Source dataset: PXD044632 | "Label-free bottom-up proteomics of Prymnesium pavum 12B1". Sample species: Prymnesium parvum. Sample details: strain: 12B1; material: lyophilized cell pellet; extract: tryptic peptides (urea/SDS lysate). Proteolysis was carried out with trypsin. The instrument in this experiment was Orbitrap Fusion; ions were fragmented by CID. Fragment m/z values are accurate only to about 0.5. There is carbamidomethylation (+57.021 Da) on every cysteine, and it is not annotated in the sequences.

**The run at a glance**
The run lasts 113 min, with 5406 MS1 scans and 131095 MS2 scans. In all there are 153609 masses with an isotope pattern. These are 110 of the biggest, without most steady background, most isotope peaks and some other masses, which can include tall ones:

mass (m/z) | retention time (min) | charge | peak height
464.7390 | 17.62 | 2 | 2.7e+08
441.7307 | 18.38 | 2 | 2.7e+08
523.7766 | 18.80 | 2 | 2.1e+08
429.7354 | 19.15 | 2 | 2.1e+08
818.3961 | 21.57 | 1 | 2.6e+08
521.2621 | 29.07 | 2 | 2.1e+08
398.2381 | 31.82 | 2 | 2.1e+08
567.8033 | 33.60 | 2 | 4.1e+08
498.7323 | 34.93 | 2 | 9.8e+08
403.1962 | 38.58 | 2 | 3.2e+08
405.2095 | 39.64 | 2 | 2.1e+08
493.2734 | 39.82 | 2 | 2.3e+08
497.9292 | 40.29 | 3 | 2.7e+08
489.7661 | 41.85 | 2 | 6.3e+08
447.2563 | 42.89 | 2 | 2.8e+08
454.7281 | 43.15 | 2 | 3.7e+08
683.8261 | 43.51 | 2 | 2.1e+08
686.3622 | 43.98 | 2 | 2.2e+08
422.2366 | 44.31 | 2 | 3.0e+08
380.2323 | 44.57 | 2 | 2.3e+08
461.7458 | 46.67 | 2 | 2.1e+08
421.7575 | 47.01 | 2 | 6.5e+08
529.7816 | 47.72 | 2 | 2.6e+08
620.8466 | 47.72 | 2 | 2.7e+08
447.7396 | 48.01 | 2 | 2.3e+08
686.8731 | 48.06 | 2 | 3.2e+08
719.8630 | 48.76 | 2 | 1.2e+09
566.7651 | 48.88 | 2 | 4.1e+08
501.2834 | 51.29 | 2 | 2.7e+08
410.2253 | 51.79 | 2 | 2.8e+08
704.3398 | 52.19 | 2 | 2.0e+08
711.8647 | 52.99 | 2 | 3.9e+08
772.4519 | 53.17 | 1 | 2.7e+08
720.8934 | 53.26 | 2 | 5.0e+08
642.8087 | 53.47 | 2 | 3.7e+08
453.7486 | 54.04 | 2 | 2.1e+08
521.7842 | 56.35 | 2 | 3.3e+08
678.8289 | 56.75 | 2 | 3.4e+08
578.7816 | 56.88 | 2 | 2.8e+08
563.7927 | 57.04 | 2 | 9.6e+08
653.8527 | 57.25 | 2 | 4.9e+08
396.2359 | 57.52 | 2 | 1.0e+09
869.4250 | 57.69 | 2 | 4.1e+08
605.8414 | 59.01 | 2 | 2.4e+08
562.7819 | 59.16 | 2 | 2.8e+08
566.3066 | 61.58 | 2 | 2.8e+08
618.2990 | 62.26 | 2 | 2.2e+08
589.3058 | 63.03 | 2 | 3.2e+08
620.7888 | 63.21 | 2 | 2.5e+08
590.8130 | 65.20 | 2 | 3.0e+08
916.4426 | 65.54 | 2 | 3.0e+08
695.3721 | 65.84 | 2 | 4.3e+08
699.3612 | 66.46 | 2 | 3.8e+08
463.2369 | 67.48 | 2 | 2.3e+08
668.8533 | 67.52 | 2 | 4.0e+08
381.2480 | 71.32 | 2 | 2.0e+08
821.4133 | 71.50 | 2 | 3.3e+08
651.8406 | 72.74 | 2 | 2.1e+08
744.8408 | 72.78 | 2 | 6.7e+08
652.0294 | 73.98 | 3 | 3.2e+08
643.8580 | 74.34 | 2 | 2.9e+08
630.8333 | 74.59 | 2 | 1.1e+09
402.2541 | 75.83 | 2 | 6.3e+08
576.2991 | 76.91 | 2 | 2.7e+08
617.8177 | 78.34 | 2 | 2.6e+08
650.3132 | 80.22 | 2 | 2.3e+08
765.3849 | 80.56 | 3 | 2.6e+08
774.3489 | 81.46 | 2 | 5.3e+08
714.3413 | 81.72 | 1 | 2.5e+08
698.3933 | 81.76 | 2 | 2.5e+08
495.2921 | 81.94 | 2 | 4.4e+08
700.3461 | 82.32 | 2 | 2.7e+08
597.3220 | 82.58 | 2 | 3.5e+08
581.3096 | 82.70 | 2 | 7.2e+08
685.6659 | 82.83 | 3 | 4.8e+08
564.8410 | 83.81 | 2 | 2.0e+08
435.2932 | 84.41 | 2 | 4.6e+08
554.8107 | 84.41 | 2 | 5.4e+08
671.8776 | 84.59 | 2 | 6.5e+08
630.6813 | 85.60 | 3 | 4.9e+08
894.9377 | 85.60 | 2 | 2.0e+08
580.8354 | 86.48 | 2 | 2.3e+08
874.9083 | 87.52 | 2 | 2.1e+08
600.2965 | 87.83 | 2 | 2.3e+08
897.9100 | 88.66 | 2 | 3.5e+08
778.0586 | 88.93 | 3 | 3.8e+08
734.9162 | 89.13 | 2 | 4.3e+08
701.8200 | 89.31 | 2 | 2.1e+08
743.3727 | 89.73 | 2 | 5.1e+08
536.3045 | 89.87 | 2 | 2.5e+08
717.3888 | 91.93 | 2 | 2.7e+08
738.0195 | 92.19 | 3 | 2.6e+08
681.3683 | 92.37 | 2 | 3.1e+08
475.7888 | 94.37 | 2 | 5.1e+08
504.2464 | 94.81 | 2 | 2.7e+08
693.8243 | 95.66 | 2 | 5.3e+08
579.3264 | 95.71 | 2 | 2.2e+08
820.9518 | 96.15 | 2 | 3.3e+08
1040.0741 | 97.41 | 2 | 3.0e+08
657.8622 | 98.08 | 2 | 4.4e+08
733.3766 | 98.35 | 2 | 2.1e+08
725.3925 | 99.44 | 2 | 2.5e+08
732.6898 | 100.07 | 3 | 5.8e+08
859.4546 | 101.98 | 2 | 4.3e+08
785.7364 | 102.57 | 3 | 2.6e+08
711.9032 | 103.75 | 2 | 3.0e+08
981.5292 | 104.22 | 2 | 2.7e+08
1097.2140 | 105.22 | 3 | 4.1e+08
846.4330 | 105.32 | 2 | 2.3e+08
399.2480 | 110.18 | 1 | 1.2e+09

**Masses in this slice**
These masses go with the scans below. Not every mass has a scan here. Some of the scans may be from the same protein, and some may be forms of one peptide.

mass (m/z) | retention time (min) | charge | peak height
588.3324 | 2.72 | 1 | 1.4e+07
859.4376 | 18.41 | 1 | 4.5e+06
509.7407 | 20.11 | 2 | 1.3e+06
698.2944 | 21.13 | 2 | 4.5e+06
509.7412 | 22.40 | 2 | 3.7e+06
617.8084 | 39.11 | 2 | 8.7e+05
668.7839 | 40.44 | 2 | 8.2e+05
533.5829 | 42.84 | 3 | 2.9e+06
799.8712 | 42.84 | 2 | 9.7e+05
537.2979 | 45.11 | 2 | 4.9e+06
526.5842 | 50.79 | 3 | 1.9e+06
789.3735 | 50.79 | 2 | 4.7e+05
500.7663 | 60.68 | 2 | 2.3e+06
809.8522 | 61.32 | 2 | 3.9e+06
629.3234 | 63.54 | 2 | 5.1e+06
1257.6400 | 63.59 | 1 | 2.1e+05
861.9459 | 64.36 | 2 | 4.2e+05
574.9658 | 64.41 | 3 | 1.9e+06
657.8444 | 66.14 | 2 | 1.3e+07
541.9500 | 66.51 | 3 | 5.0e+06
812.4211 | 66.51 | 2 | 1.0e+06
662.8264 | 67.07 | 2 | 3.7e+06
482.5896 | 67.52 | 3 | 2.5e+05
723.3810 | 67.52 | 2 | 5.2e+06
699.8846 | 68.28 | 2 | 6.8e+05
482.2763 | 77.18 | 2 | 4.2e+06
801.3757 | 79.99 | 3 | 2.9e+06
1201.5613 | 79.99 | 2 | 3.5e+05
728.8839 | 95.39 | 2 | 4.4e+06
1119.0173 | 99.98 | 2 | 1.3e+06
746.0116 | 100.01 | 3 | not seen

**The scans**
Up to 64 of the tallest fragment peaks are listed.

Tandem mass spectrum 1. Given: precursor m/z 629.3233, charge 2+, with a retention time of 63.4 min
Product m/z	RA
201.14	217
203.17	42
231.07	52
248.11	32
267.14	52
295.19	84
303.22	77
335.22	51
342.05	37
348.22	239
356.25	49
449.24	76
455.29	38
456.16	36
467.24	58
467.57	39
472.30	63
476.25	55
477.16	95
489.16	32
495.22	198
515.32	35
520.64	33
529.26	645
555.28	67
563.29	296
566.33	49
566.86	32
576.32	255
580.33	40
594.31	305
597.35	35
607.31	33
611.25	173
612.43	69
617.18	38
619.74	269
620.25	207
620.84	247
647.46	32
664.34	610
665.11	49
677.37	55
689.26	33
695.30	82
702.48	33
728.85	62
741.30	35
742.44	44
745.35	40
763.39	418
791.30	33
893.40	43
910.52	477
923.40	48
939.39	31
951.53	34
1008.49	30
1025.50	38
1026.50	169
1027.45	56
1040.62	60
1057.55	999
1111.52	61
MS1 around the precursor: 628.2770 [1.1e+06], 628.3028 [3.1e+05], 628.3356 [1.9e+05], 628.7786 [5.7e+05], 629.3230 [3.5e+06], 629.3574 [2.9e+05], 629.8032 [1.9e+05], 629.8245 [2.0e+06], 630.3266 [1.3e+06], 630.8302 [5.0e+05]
Fragment annotation:
mz,ion
1057.55,y9
529.26,y9(2+)
664.34,y6
910.52,y8
763.39,y7
594.31,b5
563.29,y5
576.32,b5-H2O
348.22,b3
201.14,b2
620.25,p-H2O(2+)
495.22,b4
477.16,b4-H2O
695.30,b6
449.24,y4
1111.52,b10
467.24,a4
677.37,b6-H2O
231.07,y2-NH3
335.22,y3
566.33,a5
923.40,b8
893.40,y8-NH3
745.35,y7-H2O
248.11,y2
Top hit: TVFFVTNNSTK (confidence 0.99)
Protein: Phosphoglycolate phosphatase (AB1Y20_018274, A0AB34JRA4)

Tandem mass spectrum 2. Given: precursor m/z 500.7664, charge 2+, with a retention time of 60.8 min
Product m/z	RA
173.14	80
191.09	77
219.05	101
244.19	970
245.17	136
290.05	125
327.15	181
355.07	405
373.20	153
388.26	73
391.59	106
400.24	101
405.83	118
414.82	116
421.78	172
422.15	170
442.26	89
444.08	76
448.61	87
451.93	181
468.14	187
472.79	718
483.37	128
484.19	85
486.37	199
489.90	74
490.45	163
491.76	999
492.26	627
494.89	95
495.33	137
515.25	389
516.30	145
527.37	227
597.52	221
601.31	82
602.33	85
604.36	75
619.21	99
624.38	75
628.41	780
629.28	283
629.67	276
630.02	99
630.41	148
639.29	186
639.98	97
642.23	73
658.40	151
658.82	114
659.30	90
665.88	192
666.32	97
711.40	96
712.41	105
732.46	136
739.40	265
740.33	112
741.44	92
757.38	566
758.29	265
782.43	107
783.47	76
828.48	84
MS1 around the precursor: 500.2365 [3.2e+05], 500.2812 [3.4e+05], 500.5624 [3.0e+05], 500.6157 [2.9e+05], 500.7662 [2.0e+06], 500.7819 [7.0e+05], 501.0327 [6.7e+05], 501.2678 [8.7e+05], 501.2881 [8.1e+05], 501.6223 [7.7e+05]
Fragment annotation:
mz,ion
491.76,p-H2O(2+)
244.19,y2
628.41,y6
757.38,b8
515.25,y5
629.28,y6 13C
739.40,b8-H2O
758.29,b8 13C
486.37,b5
373.20,b4
658.40,b7
516.30,y5 13C
414.82,y8(2+)
740.33,b8-H2O 13C
400.24,y4
741.44,y7
828.48,y8
601.31,b6
173.14,b2
Top hit: GDSLIDGVPK (confidence 0.99)
Protein: Phosphoglycolate phosphatase (AB1Y20_018274, A0AB34JRA4)

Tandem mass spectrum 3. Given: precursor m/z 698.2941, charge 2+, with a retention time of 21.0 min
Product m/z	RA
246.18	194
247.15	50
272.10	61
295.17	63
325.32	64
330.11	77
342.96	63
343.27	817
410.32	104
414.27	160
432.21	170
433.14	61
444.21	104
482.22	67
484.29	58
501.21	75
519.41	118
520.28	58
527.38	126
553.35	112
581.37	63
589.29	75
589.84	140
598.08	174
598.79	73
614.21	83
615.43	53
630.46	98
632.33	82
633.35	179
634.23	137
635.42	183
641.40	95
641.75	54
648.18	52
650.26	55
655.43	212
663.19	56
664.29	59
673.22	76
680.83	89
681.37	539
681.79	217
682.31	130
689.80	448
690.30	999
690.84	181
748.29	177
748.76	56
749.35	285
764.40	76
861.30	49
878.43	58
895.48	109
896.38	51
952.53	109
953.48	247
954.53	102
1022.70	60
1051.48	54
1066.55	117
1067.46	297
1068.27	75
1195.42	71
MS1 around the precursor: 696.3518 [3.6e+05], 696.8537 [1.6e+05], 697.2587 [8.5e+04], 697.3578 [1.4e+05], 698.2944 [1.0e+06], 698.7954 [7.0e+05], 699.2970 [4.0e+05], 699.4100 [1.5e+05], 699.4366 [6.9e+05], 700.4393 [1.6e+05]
Fragment annotation:
mz,ion
246.18,y2
633.35,y6
748.29,y7
598.08,y11(2+)
432.21,y4
414.27,y4-H2O
519.41,y5
1066.55,y10
952.53,y9
895.48,y8
444.21,b4
630.46,b6-H2O
641.40,y12(2+)
330.11,b3
433.14,y4 13C
878.43,y8-NH3
484.29,b5-NH3
648.18,b6
896.38,y8 13C
Top hit: NSQNGFDNSGEAR (confidence 0.99)
Protein: Glycoside hydrolase family 5 domain-containing protein (AB1Y20_007968, A0AB34IT18)

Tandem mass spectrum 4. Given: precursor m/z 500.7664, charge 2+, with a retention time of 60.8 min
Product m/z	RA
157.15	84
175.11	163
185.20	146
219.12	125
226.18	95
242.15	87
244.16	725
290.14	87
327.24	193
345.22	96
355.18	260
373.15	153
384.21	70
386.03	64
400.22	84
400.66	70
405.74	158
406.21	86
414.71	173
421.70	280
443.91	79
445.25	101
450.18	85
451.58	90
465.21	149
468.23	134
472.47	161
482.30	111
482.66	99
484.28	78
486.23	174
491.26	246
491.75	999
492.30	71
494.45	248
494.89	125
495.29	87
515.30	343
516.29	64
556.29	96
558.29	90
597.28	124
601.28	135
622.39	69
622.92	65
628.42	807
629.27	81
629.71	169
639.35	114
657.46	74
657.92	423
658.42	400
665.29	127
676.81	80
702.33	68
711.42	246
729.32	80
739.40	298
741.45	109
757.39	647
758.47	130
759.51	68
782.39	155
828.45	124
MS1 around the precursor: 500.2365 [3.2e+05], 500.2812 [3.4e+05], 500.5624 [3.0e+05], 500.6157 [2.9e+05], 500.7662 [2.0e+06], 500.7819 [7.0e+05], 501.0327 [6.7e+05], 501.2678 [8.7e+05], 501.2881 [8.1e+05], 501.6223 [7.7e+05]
The same precursor as scan 2 and at about the same time. Recurring here: that scan's b8, y2, y4, y5, y6, y7, y8 and y8(2+).
Fragment annotation:
mz,ion
491.75,p-H2O(2+)
628.42,y6
244.16,y2
757.39,b8
658.42,b7
515.30,y5
739.40,b8-H2O
355.18,b4-H2O
486.23,b5
414.71,y8(2+)
472.47,y9(2+)
373.15,b4
601.28,b6
468.23,b5-H2O
758.47,b8 13C
828.45,y8
741.45,y7
345.22,a4
226.18,y2-H2O
242.15,b3-H2O
400.22,y4
629.27,y6 13C
516.29,y5 13C
Top hit: GDSLIDGVPK (confidence 0.99)
Protein: Phosphoglycolate phosphatase (AB1Y20_018274, A0AB34JRA4)

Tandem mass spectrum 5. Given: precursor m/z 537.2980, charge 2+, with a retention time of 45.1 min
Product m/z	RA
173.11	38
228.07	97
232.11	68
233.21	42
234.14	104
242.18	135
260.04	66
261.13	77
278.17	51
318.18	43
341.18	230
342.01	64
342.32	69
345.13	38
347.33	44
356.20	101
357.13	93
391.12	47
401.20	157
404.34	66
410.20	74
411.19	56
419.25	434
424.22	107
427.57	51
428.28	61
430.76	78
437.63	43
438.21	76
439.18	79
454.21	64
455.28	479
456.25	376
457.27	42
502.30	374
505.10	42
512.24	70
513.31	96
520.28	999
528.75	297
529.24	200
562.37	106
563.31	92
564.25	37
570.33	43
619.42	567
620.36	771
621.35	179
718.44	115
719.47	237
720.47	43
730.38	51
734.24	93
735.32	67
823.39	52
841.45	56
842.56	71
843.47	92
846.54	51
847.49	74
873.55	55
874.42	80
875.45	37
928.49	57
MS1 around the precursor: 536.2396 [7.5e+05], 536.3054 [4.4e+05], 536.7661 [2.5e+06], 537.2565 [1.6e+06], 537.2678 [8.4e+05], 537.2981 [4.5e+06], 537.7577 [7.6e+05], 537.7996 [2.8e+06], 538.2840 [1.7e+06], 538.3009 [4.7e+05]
Fragment annotation:
mz,ion
619.42,y7
455.28,b5
718.44,y8
424.22,y9(2+)
562.37,y6
234.14,y2
356.20,b4
228.07,b3
438.21,b5-NH3
512.24,b6
404.34,y4
823.39,b10-NH3
846.54,y9
347.33,y3
Top hit: GGIQVGGTGLSK (confidence 0.99)
Protein: W2 domain-containing protein (AB1Y20_014881, A0AB34JYS4)

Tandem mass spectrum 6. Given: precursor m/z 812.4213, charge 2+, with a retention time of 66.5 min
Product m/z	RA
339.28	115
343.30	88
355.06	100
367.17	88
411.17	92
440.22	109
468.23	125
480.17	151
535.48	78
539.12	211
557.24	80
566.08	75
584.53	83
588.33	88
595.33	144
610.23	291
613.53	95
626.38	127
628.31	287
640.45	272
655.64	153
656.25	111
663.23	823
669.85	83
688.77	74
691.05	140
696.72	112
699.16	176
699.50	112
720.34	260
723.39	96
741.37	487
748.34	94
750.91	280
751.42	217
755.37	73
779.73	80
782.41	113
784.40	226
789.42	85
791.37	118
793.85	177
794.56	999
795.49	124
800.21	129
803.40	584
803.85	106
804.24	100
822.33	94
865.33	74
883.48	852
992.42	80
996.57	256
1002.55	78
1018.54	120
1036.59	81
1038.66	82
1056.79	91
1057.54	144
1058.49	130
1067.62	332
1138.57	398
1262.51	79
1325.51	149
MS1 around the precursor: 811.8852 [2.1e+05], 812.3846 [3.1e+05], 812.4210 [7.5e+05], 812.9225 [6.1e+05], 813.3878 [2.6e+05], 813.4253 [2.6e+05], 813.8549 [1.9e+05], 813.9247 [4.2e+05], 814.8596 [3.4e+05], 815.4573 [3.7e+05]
Fragment annotation:
mz,ion
883.48,y9
803.40,p-H2O(2+)
741.37,y7 or b7
1138.57,y12
1067.62,y11
610.23,b6-H2O
628.31,b6
640.45,y6
996.57,y10
784.40,a8
626.38,y13(2+)
468.23,b4-H2O
355.06,b3-H2O
723.39,b7-H2O or y7-H2O
411.17,y3
557.24,b5
Top hit: EQDIAAIAATGATHVR (confidence 0.99)
Protein: Glycoside hydrolase family 5 domain-containing protein (AB1Y20_007968, A0AB34IT18)

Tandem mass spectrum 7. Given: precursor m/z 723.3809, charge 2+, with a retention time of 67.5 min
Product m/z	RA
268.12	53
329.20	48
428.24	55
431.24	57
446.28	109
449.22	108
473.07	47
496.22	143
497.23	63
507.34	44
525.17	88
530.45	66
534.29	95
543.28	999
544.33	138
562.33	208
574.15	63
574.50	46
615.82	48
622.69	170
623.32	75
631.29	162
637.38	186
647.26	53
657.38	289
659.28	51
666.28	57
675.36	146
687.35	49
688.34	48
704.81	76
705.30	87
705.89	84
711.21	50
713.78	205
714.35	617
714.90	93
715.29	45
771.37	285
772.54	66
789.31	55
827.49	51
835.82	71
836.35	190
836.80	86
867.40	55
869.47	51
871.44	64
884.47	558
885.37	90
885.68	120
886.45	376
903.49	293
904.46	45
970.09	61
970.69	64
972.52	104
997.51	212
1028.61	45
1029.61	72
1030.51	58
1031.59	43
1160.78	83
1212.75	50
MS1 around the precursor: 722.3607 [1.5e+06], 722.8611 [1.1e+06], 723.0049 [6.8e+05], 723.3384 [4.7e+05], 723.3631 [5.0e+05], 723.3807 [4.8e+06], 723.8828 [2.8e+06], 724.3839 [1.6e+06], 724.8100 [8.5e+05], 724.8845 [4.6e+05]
Fragment annotation:
mz,ion
543.28,y5
714.35,p-H2O(2+)
884.47,y8
886.45,b8-NH3
903.49,b8
657.38,y6 or b6-H2O
771.37,y7
997.51,y9
562.33,b5
631.29,y11(2+)
675.36,b6
446.28,y4
449.22,b4
972.52,a9
534.29,a5
885.37,y8 13C
525.17,y5-H2O
1160.78,y10
431.24,b4-H2O
428.24,y4-H2O
789.31,b7
867.40,y8-NH3
268.12,b3-H2O
1212.75,b11
329.20,y6(2+)
904.46,b8 13C
Top hit: LATYILNNPPDSK (confidence 0.99)
Protein: W2 domain-containing protein (AB1Y20_014881, A0AB34JYS4)

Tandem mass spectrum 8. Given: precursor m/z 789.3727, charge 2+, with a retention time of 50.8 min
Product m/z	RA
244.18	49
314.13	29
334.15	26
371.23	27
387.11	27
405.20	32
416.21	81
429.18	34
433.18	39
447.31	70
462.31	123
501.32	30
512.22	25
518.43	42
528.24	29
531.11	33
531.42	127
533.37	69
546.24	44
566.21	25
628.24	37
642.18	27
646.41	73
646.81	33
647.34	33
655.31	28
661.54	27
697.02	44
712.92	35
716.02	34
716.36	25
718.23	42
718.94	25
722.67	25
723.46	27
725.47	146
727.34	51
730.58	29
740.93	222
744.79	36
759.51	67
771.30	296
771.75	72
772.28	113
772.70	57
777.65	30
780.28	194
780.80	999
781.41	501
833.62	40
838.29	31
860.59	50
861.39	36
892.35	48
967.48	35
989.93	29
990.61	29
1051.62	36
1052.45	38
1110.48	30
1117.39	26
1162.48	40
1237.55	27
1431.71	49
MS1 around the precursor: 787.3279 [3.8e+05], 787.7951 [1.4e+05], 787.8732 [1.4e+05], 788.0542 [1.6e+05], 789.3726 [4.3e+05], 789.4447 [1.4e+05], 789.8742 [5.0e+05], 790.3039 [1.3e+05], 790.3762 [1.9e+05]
Fragment annotation:
mz,ion
780.80,p-H2O(2+)
725.47,y12(2+)
531.42,y4
416.21,y3
646.41,y5
759.51,y6
860.59,y7
718.23,b6
1162.48,b10
314.13,b3-NH3
Top hit: QAMEEETIDDRIK (confidence 0.99)
Protein: W2 domain-containing protein (AB1Y20_014881, A0AB34JYS4)

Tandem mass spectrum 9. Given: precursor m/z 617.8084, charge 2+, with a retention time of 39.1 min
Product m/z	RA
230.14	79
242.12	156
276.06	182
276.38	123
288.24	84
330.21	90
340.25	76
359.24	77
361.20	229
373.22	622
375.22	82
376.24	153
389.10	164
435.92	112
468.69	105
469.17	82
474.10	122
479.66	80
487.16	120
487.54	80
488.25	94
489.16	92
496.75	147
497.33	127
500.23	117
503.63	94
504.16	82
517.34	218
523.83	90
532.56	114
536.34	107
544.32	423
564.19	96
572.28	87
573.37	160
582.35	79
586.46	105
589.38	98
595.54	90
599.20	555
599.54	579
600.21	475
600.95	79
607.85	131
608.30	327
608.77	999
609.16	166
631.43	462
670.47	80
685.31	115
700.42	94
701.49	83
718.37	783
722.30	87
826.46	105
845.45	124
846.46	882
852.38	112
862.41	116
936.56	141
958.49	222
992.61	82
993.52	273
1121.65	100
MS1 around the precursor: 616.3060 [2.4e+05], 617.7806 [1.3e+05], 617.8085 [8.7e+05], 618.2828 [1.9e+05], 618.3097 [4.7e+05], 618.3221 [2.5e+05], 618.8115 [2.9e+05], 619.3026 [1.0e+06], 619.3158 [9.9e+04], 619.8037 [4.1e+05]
Fragment annotation:
mz,ion
608.77,p-H2O(2+)
846.46,y8
718.37,y7
373.22,y3
631.43,y6
544.32,y5
993.52,y9
361.20,a4
517.34,b5
276.06,y2
389.10,b4
242.12,b3
497.33,y9(2+)
845.45,b9-NH3
487.16,y4
500.23,b5-NH3
862.41,b9
1121.65,y11
Top hit: IGAFQSSGNPTR (confidence 0.99)
Protein: Ion transport domain-containing protein (AB1Y20_000862, A0AB34K648)

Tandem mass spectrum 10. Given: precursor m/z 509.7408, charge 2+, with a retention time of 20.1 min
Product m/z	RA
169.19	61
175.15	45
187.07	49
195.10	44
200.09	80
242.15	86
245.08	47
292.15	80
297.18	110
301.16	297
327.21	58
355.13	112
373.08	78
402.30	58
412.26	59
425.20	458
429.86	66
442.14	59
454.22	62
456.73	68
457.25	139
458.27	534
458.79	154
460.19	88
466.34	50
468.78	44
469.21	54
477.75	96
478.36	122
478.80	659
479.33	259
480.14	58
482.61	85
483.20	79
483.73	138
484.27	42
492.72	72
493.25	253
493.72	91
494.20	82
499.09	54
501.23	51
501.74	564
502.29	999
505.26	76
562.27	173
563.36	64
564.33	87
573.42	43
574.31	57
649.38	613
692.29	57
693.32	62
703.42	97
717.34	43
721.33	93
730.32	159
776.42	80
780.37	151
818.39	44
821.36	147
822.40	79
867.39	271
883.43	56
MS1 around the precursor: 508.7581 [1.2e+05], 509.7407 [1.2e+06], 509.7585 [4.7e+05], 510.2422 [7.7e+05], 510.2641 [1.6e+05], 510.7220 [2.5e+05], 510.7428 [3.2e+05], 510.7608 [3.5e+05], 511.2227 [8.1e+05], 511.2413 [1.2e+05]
Fragment annotation: none made
Top hit: no peptide assigned

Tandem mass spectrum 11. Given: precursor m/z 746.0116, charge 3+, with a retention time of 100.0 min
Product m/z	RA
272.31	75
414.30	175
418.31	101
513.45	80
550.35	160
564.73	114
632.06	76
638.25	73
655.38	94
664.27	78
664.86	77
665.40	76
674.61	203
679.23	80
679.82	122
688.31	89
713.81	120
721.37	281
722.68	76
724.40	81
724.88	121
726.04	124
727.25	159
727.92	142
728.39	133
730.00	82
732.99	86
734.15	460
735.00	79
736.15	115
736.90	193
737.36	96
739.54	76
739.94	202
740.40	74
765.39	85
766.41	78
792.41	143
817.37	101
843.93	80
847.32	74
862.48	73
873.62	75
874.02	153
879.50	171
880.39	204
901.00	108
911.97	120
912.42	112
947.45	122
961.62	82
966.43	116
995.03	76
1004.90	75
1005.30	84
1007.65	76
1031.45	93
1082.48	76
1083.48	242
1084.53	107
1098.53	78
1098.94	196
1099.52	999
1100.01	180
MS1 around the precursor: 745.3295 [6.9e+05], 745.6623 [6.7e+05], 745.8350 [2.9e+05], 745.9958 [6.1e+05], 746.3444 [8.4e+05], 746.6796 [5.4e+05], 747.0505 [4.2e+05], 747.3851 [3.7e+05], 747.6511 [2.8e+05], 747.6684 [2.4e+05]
Fragment annotation:
mz,ion
721.37,y7
880.39,b8-H2O
879.50,y9
792.41,y8
713.81,b13-H2O(2+)
966.43,b18(2+)
901.00,b17-H2O(2+)
418.31,y4
655.38,b6
679.23,b12(2+)
1082.48,b10-H2O
1007.65,y10
638.25,b6-NH3
862.48,y9-NH3
Top hit: CPIGVQWGDSEQSAMTALASK (confidence 0.90)
Protein: Glycoside hydrolase family 5 domain-containing protein (AB1Y20_007968, A0AB34IT18)

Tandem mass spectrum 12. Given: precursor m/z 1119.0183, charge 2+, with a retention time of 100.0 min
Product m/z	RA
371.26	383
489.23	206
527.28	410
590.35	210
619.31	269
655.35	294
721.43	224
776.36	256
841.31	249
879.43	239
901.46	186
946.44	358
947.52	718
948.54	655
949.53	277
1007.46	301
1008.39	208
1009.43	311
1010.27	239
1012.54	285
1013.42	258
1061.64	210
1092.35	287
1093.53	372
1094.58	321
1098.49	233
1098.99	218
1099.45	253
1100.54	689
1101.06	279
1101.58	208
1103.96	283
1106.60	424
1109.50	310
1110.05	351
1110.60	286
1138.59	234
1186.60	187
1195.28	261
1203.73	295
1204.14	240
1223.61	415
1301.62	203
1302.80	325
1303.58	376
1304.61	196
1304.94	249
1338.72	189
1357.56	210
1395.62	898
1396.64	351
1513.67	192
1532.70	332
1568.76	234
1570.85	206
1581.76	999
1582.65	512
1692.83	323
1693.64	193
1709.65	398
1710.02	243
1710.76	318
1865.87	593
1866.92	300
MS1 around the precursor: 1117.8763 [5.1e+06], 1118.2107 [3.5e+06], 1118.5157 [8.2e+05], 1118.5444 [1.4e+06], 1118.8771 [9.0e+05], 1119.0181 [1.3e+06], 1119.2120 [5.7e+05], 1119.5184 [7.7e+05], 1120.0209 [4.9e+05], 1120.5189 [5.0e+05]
Fragment annotation:
mz,ion
1581.76,y15
1395.62,y14
1100.54,b10
1865.87,y18
1582.65,y15 13C
1223.61,y12
527.28,b5
1709.65,y16
371.26,b3
1396.64,y14 13C
1109.50,p-H2O(2+)
1007.46,y10
1866.92,y18 13C
655.35,b6
1013.42,b9
841.31,b7
879.43,y9
721.43,y7
590.35,y6
1357.56,b12
1008.39,y10 13C
489.23,y5
1338.72,y13
Top hit: CPIGVQWGDSEQSAMTALASK via the M+1 peak (confidence 0.99)
Protein: Glycoside hydrolase family 5 domain-containing protein (AB1Y20_007968, A0AB34IT18)

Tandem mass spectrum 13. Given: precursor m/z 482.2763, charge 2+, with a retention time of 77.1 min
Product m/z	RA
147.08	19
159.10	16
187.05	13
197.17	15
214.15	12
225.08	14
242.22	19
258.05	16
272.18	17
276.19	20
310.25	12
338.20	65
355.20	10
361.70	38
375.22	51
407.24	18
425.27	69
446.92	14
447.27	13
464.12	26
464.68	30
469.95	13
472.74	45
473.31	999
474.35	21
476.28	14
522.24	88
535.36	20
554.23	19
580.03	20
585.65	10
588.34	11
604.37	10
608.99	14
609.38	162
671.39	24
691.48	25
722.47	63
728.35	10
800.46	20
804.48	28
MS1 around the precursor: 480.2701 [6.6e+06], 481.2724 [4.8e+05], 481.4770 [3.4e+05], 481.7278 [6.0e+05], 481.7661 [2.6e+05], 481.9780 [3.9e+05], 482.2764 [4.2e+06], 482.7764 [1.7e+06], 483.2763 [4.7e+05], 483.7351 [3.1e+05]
Fragment annotation:
mz,ion
473.31,p-H2O(2+)
609.38,y5
522.24,y4
425.27,b4-NH3
338.20,b3-NH3
722.47,y6
375.22,y3
361.70,y6(2+)
671.39,b6-NH3
276.19,y2
800.46,b7-NH3
Top hit: QLLSFVEK (confidence 0.99)
Protein: W2 domain-containing protein (AB1Y20_014881, A0AB34JYS4)

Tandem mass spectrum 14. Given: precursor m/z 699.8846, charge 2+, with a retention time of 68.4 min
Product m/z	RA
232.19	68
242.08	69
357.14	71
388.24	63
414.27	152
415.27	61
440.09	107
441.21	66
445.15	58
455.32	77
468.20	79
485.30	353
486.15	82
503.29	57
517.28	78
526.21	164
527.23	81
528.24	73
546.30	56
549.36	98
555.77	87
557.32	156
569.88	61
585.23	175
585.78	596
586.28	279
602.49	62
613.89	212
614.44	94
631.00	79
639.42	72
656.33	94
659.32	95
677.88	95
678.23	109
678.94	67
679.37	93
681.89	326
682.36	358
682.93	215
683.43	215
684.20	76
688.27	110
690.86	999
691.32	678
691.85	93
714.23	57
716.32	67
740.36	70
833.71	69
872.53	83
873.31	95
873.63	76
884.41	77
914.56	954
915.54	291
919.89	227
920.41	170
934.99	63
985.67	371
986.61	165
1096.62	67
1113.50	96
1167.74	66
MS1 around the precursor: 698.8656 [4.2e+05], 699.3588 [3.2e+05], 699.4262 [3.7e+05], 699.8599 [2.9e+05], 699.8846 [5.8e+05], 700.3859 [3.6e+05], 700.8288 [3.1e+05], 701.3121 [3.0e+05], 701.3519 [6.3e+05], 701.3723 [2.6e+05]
Fragment annotation:
mz,ion
690.86,p-H2O(2+)
914.56,y9
985.67,y10
485.30,b5
915.54,y9 13C
683.43,b7
613.89,y12(2+)
986.61,y10 13C
557.32,y11(2+)
414.27,b4
1113.50,y11
486.15,b5 13C
468.20,b5-NH3
884.41,b9
232.19,y2
1096.62,y11-NH3
716.32,y7
1167.74,b12
602.49,y6
Top hit: TALQAPTNSGLLGR (confidence 0.99)
Protein: Ion transport domain-containing protein (AB1Y20_000862, A0AB34K648)

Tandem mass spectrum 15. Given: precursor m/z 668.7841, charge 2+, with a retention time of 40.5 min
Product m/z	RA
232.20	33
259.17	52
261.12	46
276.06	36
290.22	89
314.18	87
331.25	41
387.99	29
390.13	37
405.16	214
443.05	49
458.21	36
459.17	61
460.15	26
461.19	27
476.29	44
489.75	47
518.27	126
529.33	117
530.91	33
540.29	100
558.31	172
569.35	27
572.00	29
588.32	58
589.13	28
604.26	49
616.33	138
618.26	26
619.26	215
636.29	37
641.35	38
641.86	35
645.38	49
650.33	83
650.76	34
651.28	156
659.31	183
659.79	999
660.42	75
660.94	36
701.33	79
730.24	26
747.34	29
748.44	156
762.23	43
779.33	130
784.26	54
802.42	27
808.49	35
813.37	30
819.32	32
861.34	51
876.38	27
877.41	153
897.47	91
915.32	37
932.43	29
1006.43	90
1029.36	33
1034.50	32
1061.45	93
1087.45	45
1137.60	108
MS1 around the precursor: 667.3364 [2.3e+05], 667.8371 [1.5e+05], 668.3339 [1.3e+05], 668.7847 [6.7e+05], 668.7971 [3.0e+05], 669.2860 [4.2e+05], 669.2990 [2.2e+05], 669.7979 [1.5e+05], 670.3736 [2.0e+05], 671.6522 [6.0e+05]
Relative to scan 8, this peptide measures about 241.18 Da lighter. Moved by the same mass: that scan's y4 to 290.22 (y2 here), y5 to 405.16 (y3 here), y6 to 518.27 (y4 here), y7 to 619.26 (y5 here).
Fragment annotation:
mz,ion
659.79,p-H2O(2+)
619.26,y5
405.16,y3
748.44,y6
877.41,y7
518.27,y4
1137.60,y9
1006.43,y8
290.22,y2
314.18,b3-NH3
701.33,b6-NH3
331.25,b3
915.32,b8-NH3
1029.36,b9-H2O
819.32,b7
932.43,b8
569.35,y9(2+)
460.15,b4
Top hit: QAMEEETIDDR (confidence 0.99)
Protein: W2 domain-containing protein (AB1Y20_014881, A0AB34JYS4)

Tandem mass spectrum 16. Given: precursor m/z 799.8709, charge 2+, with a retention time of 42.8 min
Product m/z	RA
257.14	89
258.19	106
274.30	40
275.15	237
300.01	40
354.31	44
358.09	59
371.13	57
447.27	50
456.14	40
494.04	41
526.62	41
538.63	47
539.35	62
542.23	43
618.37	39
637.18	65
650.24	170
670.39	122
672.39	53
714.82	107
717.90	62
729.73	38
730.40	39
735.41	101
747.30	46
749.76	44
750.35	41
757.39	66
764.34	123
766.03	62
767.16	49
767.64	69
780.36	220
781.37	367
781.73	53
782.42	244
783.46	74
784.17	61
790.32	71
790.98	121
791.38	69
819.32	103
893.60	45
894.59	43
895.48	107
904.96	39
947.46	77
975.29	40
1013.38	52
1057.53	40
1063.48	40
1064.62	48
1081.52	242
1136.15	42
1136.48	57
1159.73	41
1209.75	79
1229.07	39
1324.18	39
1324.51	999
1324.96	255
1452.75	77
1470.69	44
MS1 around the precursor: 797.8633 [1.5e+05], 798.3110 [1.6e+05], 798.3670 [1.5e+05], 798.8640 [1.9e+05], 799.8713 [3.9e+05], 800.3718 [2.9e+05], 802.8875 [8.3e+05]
Fragment annotation:
mz,ion
1324.51,b12
1081.52,y9
275.15,y2
780.36,y6
650.24,y11(2+)
790.98,p-H2O(2+)
895.48,y7
714.82,y12(2+)
258.19,y2-NH3
819.32,b8
257.14,y2-H2O
1209.75,b11
947.46,a9
1452.75,b13
371.13,b4
1064.62,y9-NH3
750.35,y13(2+)
300.01,b3
975.29,b9
1063.48,y9-H2O
Top hit: VAEAFGEDRYADQK (confidence 0.99)
Protein: J domain-containing protein (AB1Y20_019607, A0AB34JWD4)

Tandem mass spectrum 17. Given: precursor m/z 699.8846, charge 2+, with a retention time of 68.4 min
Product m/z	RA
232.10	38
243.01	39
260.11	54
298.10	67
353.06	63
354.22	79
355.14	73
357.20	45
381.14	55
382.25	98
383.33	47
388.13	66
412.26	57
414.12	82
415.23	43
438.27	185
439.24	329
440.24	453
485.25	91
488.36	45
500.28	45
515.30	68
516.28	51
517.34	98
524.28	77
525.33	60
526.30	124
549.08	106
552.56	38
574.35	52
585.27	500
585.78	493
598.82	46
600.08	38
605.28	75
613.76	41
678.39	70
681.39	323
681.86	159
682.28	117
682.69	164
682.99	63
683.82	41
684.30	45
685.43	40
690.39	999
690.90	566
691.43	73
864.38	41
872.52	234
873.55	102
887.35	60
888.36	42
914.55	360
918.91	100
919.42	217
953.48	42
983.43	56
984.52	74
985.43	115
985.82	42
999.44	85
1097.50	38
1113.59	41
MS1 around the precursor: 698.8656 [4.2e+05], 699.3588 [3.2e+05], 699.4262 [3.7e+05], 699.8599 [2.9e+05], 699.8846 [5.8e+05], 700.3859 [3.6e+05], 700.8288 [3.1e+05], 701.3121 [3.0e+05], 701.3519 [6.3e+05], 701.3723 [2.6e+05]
The same precursor as scan 14 and at about the same time. Recurring here: that scan's b4, b5, y2, y9, y10, y11 and y12(2+).
Fragment annotation:
mz,ion
690.39,p-H2O(2+)
585.27,y6-NH3
440.24,y4-H2O
914.55,y9
985.43,y10
485.25,b5
414.12,b4
515.30,y5
1113.59,y11
613.76,y12(2+)
232.10,y2
Top hit: TALQAPTNSGLLGR (confidence 0.95)
Protein: Ion transport domain-containing protein (AB1Y20_000862, A0AB34K648)

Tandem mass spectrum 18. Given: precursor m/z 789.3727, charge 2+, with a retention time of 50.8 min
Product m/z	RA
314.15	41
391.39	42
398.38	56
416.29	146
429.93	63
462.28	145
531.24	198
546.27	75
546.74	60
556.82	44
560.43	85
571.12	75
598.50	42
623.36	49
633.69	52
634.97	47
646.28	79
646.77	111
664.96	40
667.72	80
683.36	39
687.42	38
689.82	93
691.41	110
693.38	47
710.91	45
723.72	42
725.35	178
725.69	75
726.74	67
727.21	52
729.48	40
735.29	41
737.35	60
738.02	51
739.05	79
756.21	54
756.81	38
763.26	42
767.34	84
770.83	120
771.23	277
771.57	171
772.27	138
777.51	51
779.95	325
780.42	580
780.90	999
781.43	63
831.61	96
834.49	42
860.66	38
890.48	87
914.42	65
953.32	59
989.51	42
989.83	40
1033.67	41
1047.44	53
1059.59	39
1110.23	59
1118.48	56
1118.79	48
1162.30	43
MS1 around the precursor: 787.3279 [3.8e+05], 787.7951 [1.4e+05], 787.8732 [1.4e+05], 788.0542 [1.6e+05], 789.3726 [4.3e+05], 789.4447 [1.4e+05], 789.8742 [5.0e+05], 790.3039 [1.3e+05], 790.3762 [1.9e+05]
Same precursor as scan 8 and at about the same time. The peaks in common include that scan's b10, y3, y4, y5 and y12(2+).
Fragment annotation:
mz,ion
780.42,p-H2O(2+)
531.24,y4
725.35,y12(2+)
416.29,y3
689.82,y11(2+)
646.28,y5
571.12,b5-H2O
914.42,b8-H2O
1118.48,y9
1047.44,b9
1162.30,b10
989.51,y8
314.15,b3-NH3
Top hit: QAMEEETIDDRIK (confidence 0.99)
Protein: W2 domain-containing protein (AB1Y20_014881, A0AB34JYS4)

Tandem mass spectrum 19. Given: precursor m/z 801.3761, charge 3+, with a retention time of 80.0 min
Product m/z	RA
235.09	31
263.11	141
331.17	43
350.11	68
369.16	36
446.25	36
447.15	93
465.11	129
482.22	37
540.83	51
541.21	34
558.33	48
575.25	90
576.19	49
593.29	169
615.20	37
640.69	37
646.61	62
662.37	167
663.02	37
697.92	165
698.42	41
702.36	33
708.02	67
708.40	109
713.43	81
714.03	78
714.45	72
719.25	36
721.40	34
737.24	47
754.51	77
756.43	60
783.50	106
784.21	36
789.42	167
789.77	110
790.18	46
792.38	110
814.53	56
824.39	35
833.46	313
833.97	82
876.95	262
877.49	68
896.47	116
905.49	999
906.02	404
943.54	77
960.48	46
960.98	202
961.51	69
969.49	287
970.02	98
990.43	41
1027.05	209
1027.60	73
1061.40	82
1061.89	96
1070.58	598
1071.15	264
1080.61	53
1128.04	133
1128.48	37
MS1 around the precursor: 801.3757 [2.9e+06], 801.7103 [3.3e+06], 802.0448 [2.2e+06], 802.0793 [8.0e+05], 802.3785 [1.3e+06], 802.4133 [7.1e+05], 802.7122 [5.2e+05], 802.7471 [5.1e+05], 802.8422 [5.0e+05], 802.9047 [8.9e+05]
Fragment annotation:
mz,ion
905.49,y17(2+)
1070.58,y20(2+)
833.46,y15(2+)
969.49,y18(2+)
876.95,y16(2+)
1027.05,y19(2+)
593.29,b5
697.92,y12(2+)
263.11,b2
1128.04,y21(2+)
465.11,b4
896.47,y17-H2O(2+)
447.15,b4-H2O
575.25,b5-H2O
1061.40,b11-H2O or y20-H2O(2+)
713.43,y6
754.51,y13(2+)
350.11,b3
814.53,y7
1080.61,y9
737.24,b7
990.43,b10-H2O
719.25,b7-H2O
235.09,a2
Top hit: FDSDQGSGTIAGWHETPVLQEK (confidence 0.99)
Protein: W2 domain-containing protein (AB1Y20_014881, A0AB34JYS4)

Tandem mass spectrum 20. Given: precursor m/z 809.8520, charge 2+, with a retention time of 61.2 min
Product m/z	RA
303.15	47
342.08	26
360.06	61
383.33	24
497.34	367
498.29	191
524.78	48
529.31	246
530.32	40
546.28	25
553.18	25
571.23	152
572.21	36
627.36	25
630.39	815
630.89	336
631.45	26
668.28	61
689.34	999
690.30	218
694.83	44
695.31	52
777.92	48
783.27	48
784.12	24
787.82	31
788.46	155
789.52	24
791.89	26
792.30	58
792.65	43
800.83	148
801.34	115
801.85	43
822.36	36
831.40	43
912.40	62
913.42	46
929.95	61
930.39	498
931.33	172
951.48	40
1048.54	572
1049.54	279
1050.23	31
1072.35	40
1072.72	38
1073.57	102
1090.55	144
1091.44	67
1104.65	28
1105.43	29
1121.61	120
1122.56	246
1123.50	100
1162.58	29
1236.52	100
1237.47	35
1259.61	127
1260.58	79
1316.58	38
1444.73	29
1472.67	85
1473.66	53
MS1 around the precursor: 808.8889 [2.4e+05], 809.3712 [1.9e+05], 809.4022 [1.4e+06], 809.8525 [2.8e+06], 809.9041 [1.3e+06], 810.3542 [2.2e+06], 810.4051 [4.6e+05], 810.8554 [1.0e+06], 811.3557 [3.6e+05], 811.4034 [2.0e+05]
Fragment annotation:
mz,ion
689.34,y6
630.39,y11(2+)
1048.54,y9
930.39,b8
1049.54,y9 13C
529.31,y5
690.30,y6 13C
931.33,b8 13C
788.46,y7
571.23,b5
800.83,p-H2O(2+)
1090.55,b9
1259.61,y11
1472.67,b13
1260.58,y11 13C
1091.44,b9 13C
912.40,b8-H2O
668.28,b6
360.06,b3
1473.66,b13 13C
524.78,y9(2+)
303.15,y3
694.83,y12(2+)
831.40,b7
1072.35,b9-H2O
951.48,y8
530.32,y5 13C
1316.58,b11
572.21,b5 13C
1162.58,y10
342.08,b3-H2O
553.18,b5-H2O
789.52,y7 13C
Top hit: DDEPNPYVCPEGVK (confidence 0.99)
Protein: Glycoside hydrolase family 5 domain-containing protein (AB1Y20_007968, A0AB34IT18)

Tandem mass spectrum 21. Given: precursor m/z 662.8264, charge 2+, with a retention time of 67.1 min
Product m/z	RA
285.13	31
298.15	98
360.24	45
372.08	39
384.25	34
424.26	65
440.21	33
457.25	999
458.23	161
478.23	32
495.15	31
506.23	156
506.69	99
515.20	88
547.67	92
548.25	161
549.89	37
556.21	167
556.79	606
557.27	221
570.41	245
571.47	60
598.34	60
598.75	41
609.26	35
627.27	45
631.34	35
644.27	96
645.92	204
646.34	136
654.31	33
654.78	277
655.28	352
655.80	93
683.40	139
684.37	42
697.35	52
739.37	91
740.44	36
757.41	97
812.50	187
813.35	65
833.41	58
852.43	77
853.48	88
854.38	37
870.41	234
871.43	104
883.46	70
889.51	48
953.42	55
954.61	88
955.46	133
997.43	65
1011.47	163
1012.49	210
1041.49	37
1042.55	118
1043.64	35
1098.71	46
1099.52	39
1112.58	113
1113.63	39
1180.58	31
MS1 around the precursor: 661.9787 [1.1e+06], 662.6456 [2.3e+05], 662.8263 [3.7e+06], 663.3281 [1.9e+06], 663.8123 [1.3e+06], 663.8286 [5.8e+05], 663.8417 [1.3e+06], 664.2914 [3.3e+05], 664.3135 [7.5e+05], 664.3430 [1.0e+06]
Fragment annotation: none made
Top hit: unidentified

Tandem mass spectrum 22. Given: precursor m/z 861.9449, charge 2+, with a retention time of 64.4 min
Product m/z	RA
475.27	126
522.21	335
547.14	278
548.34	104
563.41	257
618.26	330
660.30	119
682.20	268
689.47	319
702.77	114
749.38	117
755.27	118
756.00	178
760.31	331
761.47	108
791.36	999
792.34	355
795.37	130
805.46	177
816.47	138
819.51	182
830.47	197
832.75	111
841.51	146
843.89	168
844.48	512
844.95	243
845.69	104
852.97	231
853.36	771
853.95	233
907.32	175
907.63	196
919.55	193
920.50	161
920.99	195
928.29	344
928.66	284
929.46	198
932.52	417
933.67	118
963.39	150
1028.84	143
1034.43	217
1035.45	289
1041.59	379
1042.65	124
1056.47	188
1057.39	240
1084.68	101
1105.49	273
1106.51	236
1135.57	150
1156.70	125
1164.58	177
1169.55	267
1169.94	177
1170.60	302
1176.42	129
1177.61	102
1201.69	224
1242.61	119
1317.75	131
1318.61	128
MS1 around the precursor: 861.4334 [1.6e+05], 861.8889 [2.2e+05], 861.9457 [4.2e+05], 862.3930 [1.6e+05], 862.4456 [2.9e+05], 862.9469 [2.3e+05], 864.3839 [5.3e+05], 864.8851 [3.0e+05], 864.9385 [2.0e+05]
Fragment annotation:
mz,ion
791.36,y7
853.36,p-H2O(2+)
932.52,b8
792.34,y7 13C
928.29,y8
522.21,y4
1169.55,y10
1201.69,b11
1056.47,y9
756.00,y13(2+)
805.46,y14(2+)
795.37,b7
933.67,b8 13C
Top hit: IVQNVLQHPGDEAFR (confidence 0.99)
Protein: PUB domain-containing protein (AB1Y20_005735, A0AB34J0M8)

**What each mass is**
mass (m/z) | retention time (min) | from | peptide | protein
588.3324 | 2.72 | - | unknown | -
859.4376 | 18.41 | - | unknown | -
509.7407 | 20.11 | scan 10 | unknown | -
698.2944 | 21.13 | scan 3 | NSQNGFDNSGEAR | Glycoside hydrolase family 5 domain-containing protein (A0AB34IT18)
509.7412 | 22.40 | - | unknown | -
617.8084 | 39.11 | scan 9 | IGAFQSSGNPTR | Ion transport domain-containing protein (A0AB34K648)
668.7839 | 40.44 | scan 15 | QAMEEETIDDR | W2 domain-containing protein (A0AB34JYS4)
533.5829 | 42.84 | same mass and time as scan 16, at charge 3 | VAEAFGEDRYADQK | J domain-containing protein (A0AB34JWD4)
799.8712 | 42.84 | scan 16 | VAEAFGEDRYADQK | J domain-containing protein (A0AB34JWD4)
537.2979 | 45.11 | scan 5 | GGIQVGGTGLSK | W2 domain-containing protein (A0AB34JYS4)
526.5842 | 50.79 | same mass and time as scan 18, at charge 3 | QAMEEETIDDRIK | W2 domain-containing protein (A0AB34JYS4)
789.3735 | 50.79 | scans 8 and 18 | QAMEEETIDDRIK | W2 domain-containing protein (A0AB34JYS4)
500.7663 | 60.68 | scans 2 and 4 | GDSLIDGVPK | Phosphoglycolate phosphatase (A0AB34JRA4)
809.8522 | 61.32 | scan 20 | DDEPNPYVCPEGVK | Glycoside hydrolase family 5 domain-containing protein (A0AB34IT18)
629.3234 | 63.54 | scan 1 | TVFFVTNNSTK | Phosphoglycolate phosphatase (A0AB34JRA4)
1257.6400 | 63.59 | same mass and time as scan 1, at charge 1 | TVFFVTNNSTK | Phosphoglycolate phosphatase (A0AB34JRA4)
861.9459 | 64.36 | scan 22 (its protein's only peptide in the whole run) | IVQNVLQHPGDEAFR | PUB domain-containing protein (A0AB34J0M8) (rests on one peptide)
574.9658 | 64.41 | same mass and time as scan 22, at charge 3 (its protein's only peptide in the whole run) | IVQNVLQHPGDEAFR | PUB domain-containing protein (A0AB34J0M8) (rests on one peptide)
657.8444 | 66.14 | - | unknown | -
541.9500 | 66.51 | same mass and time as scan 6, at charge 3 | EQDIAAIAATGATHVR | Glycoside hydrolase family 5 domain-containing protein (A0AB34IT18)
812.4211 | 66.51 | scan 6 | EQDIAAIAATGATHVR | Glycoside hydrolase family 5 domain-containing protein (A0AB34IT18)
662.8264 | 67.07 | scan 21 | unknown | -
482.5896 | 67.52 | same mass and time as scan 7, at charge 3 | LATYILNNPPDSK | W2 domain-containing protein (A0AB34JYS4)
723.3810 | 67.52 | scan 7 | LATYILNNPPDSK | W2 domain-containing protein (A0AB34JYS4)
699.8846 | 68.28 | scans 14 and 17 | TALQAPTNSGLLGR | Ion transport domain-containing protein (A0AB34K648)
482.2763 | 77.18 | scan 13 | QLLSFVEK | W2 domain-containing protein (A0AB34JYS4)
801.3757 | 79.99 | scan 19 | FDSDQGSGTIAGWHETPVLQEK | W2 domain-containing protein (A0AB34JYS4)
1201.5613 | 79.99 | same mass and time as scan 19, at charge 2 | FDSDQGSGTIAGWHETPVLQEK | W2 domain-containing protein (A0AB34JYS4)
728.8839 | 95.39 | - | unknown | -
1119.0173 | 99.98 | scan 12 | CPIGVQWGDSEQSAMTALASK via the M+1 peak | Glycoside hydrolase family 5 domain-containing protein (A0AB34IT18)
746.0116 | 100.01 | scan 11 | CPIGVQWGDSEQSAMTALASK | Glycoside hydrolase family 5 domain-containing protein (A0AB34IT18)

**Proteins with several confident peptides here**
- Scans 1, 2 and 4: 2 peptides of Phosphoglycolate phosphatase (AB1Y20_018274, A0AB34JRA4). These scans cover residues 83-92 and 103-113 of its 347 residues.
- Scans 3, 6, 11, 12 and 20: 4 peptides of Glycoside hydrolase family 5 domain-containing protein (AB1Y20_007968, A0AB34IT18). These scans cover residues 45-58, 134-149, 197-209 and 450-470 of its 683 residues.
- Scans 5, 7, 8, 13, 15, 18 and 19: 6 peptides of W2 domain-containing protein (AB1Y20_014881, A0AB34JYS4). These scans cover residues 68-89, 136-160, 255-267 and 323-330 of its 404 residues.
- Scans 9, 14 and 17: 2 peptides of Ion transport domain-containing protein (AB1Y20_000862, A0AB34K648). These scans cover residues 893-904 and 1481-1494 of its 2272 residues.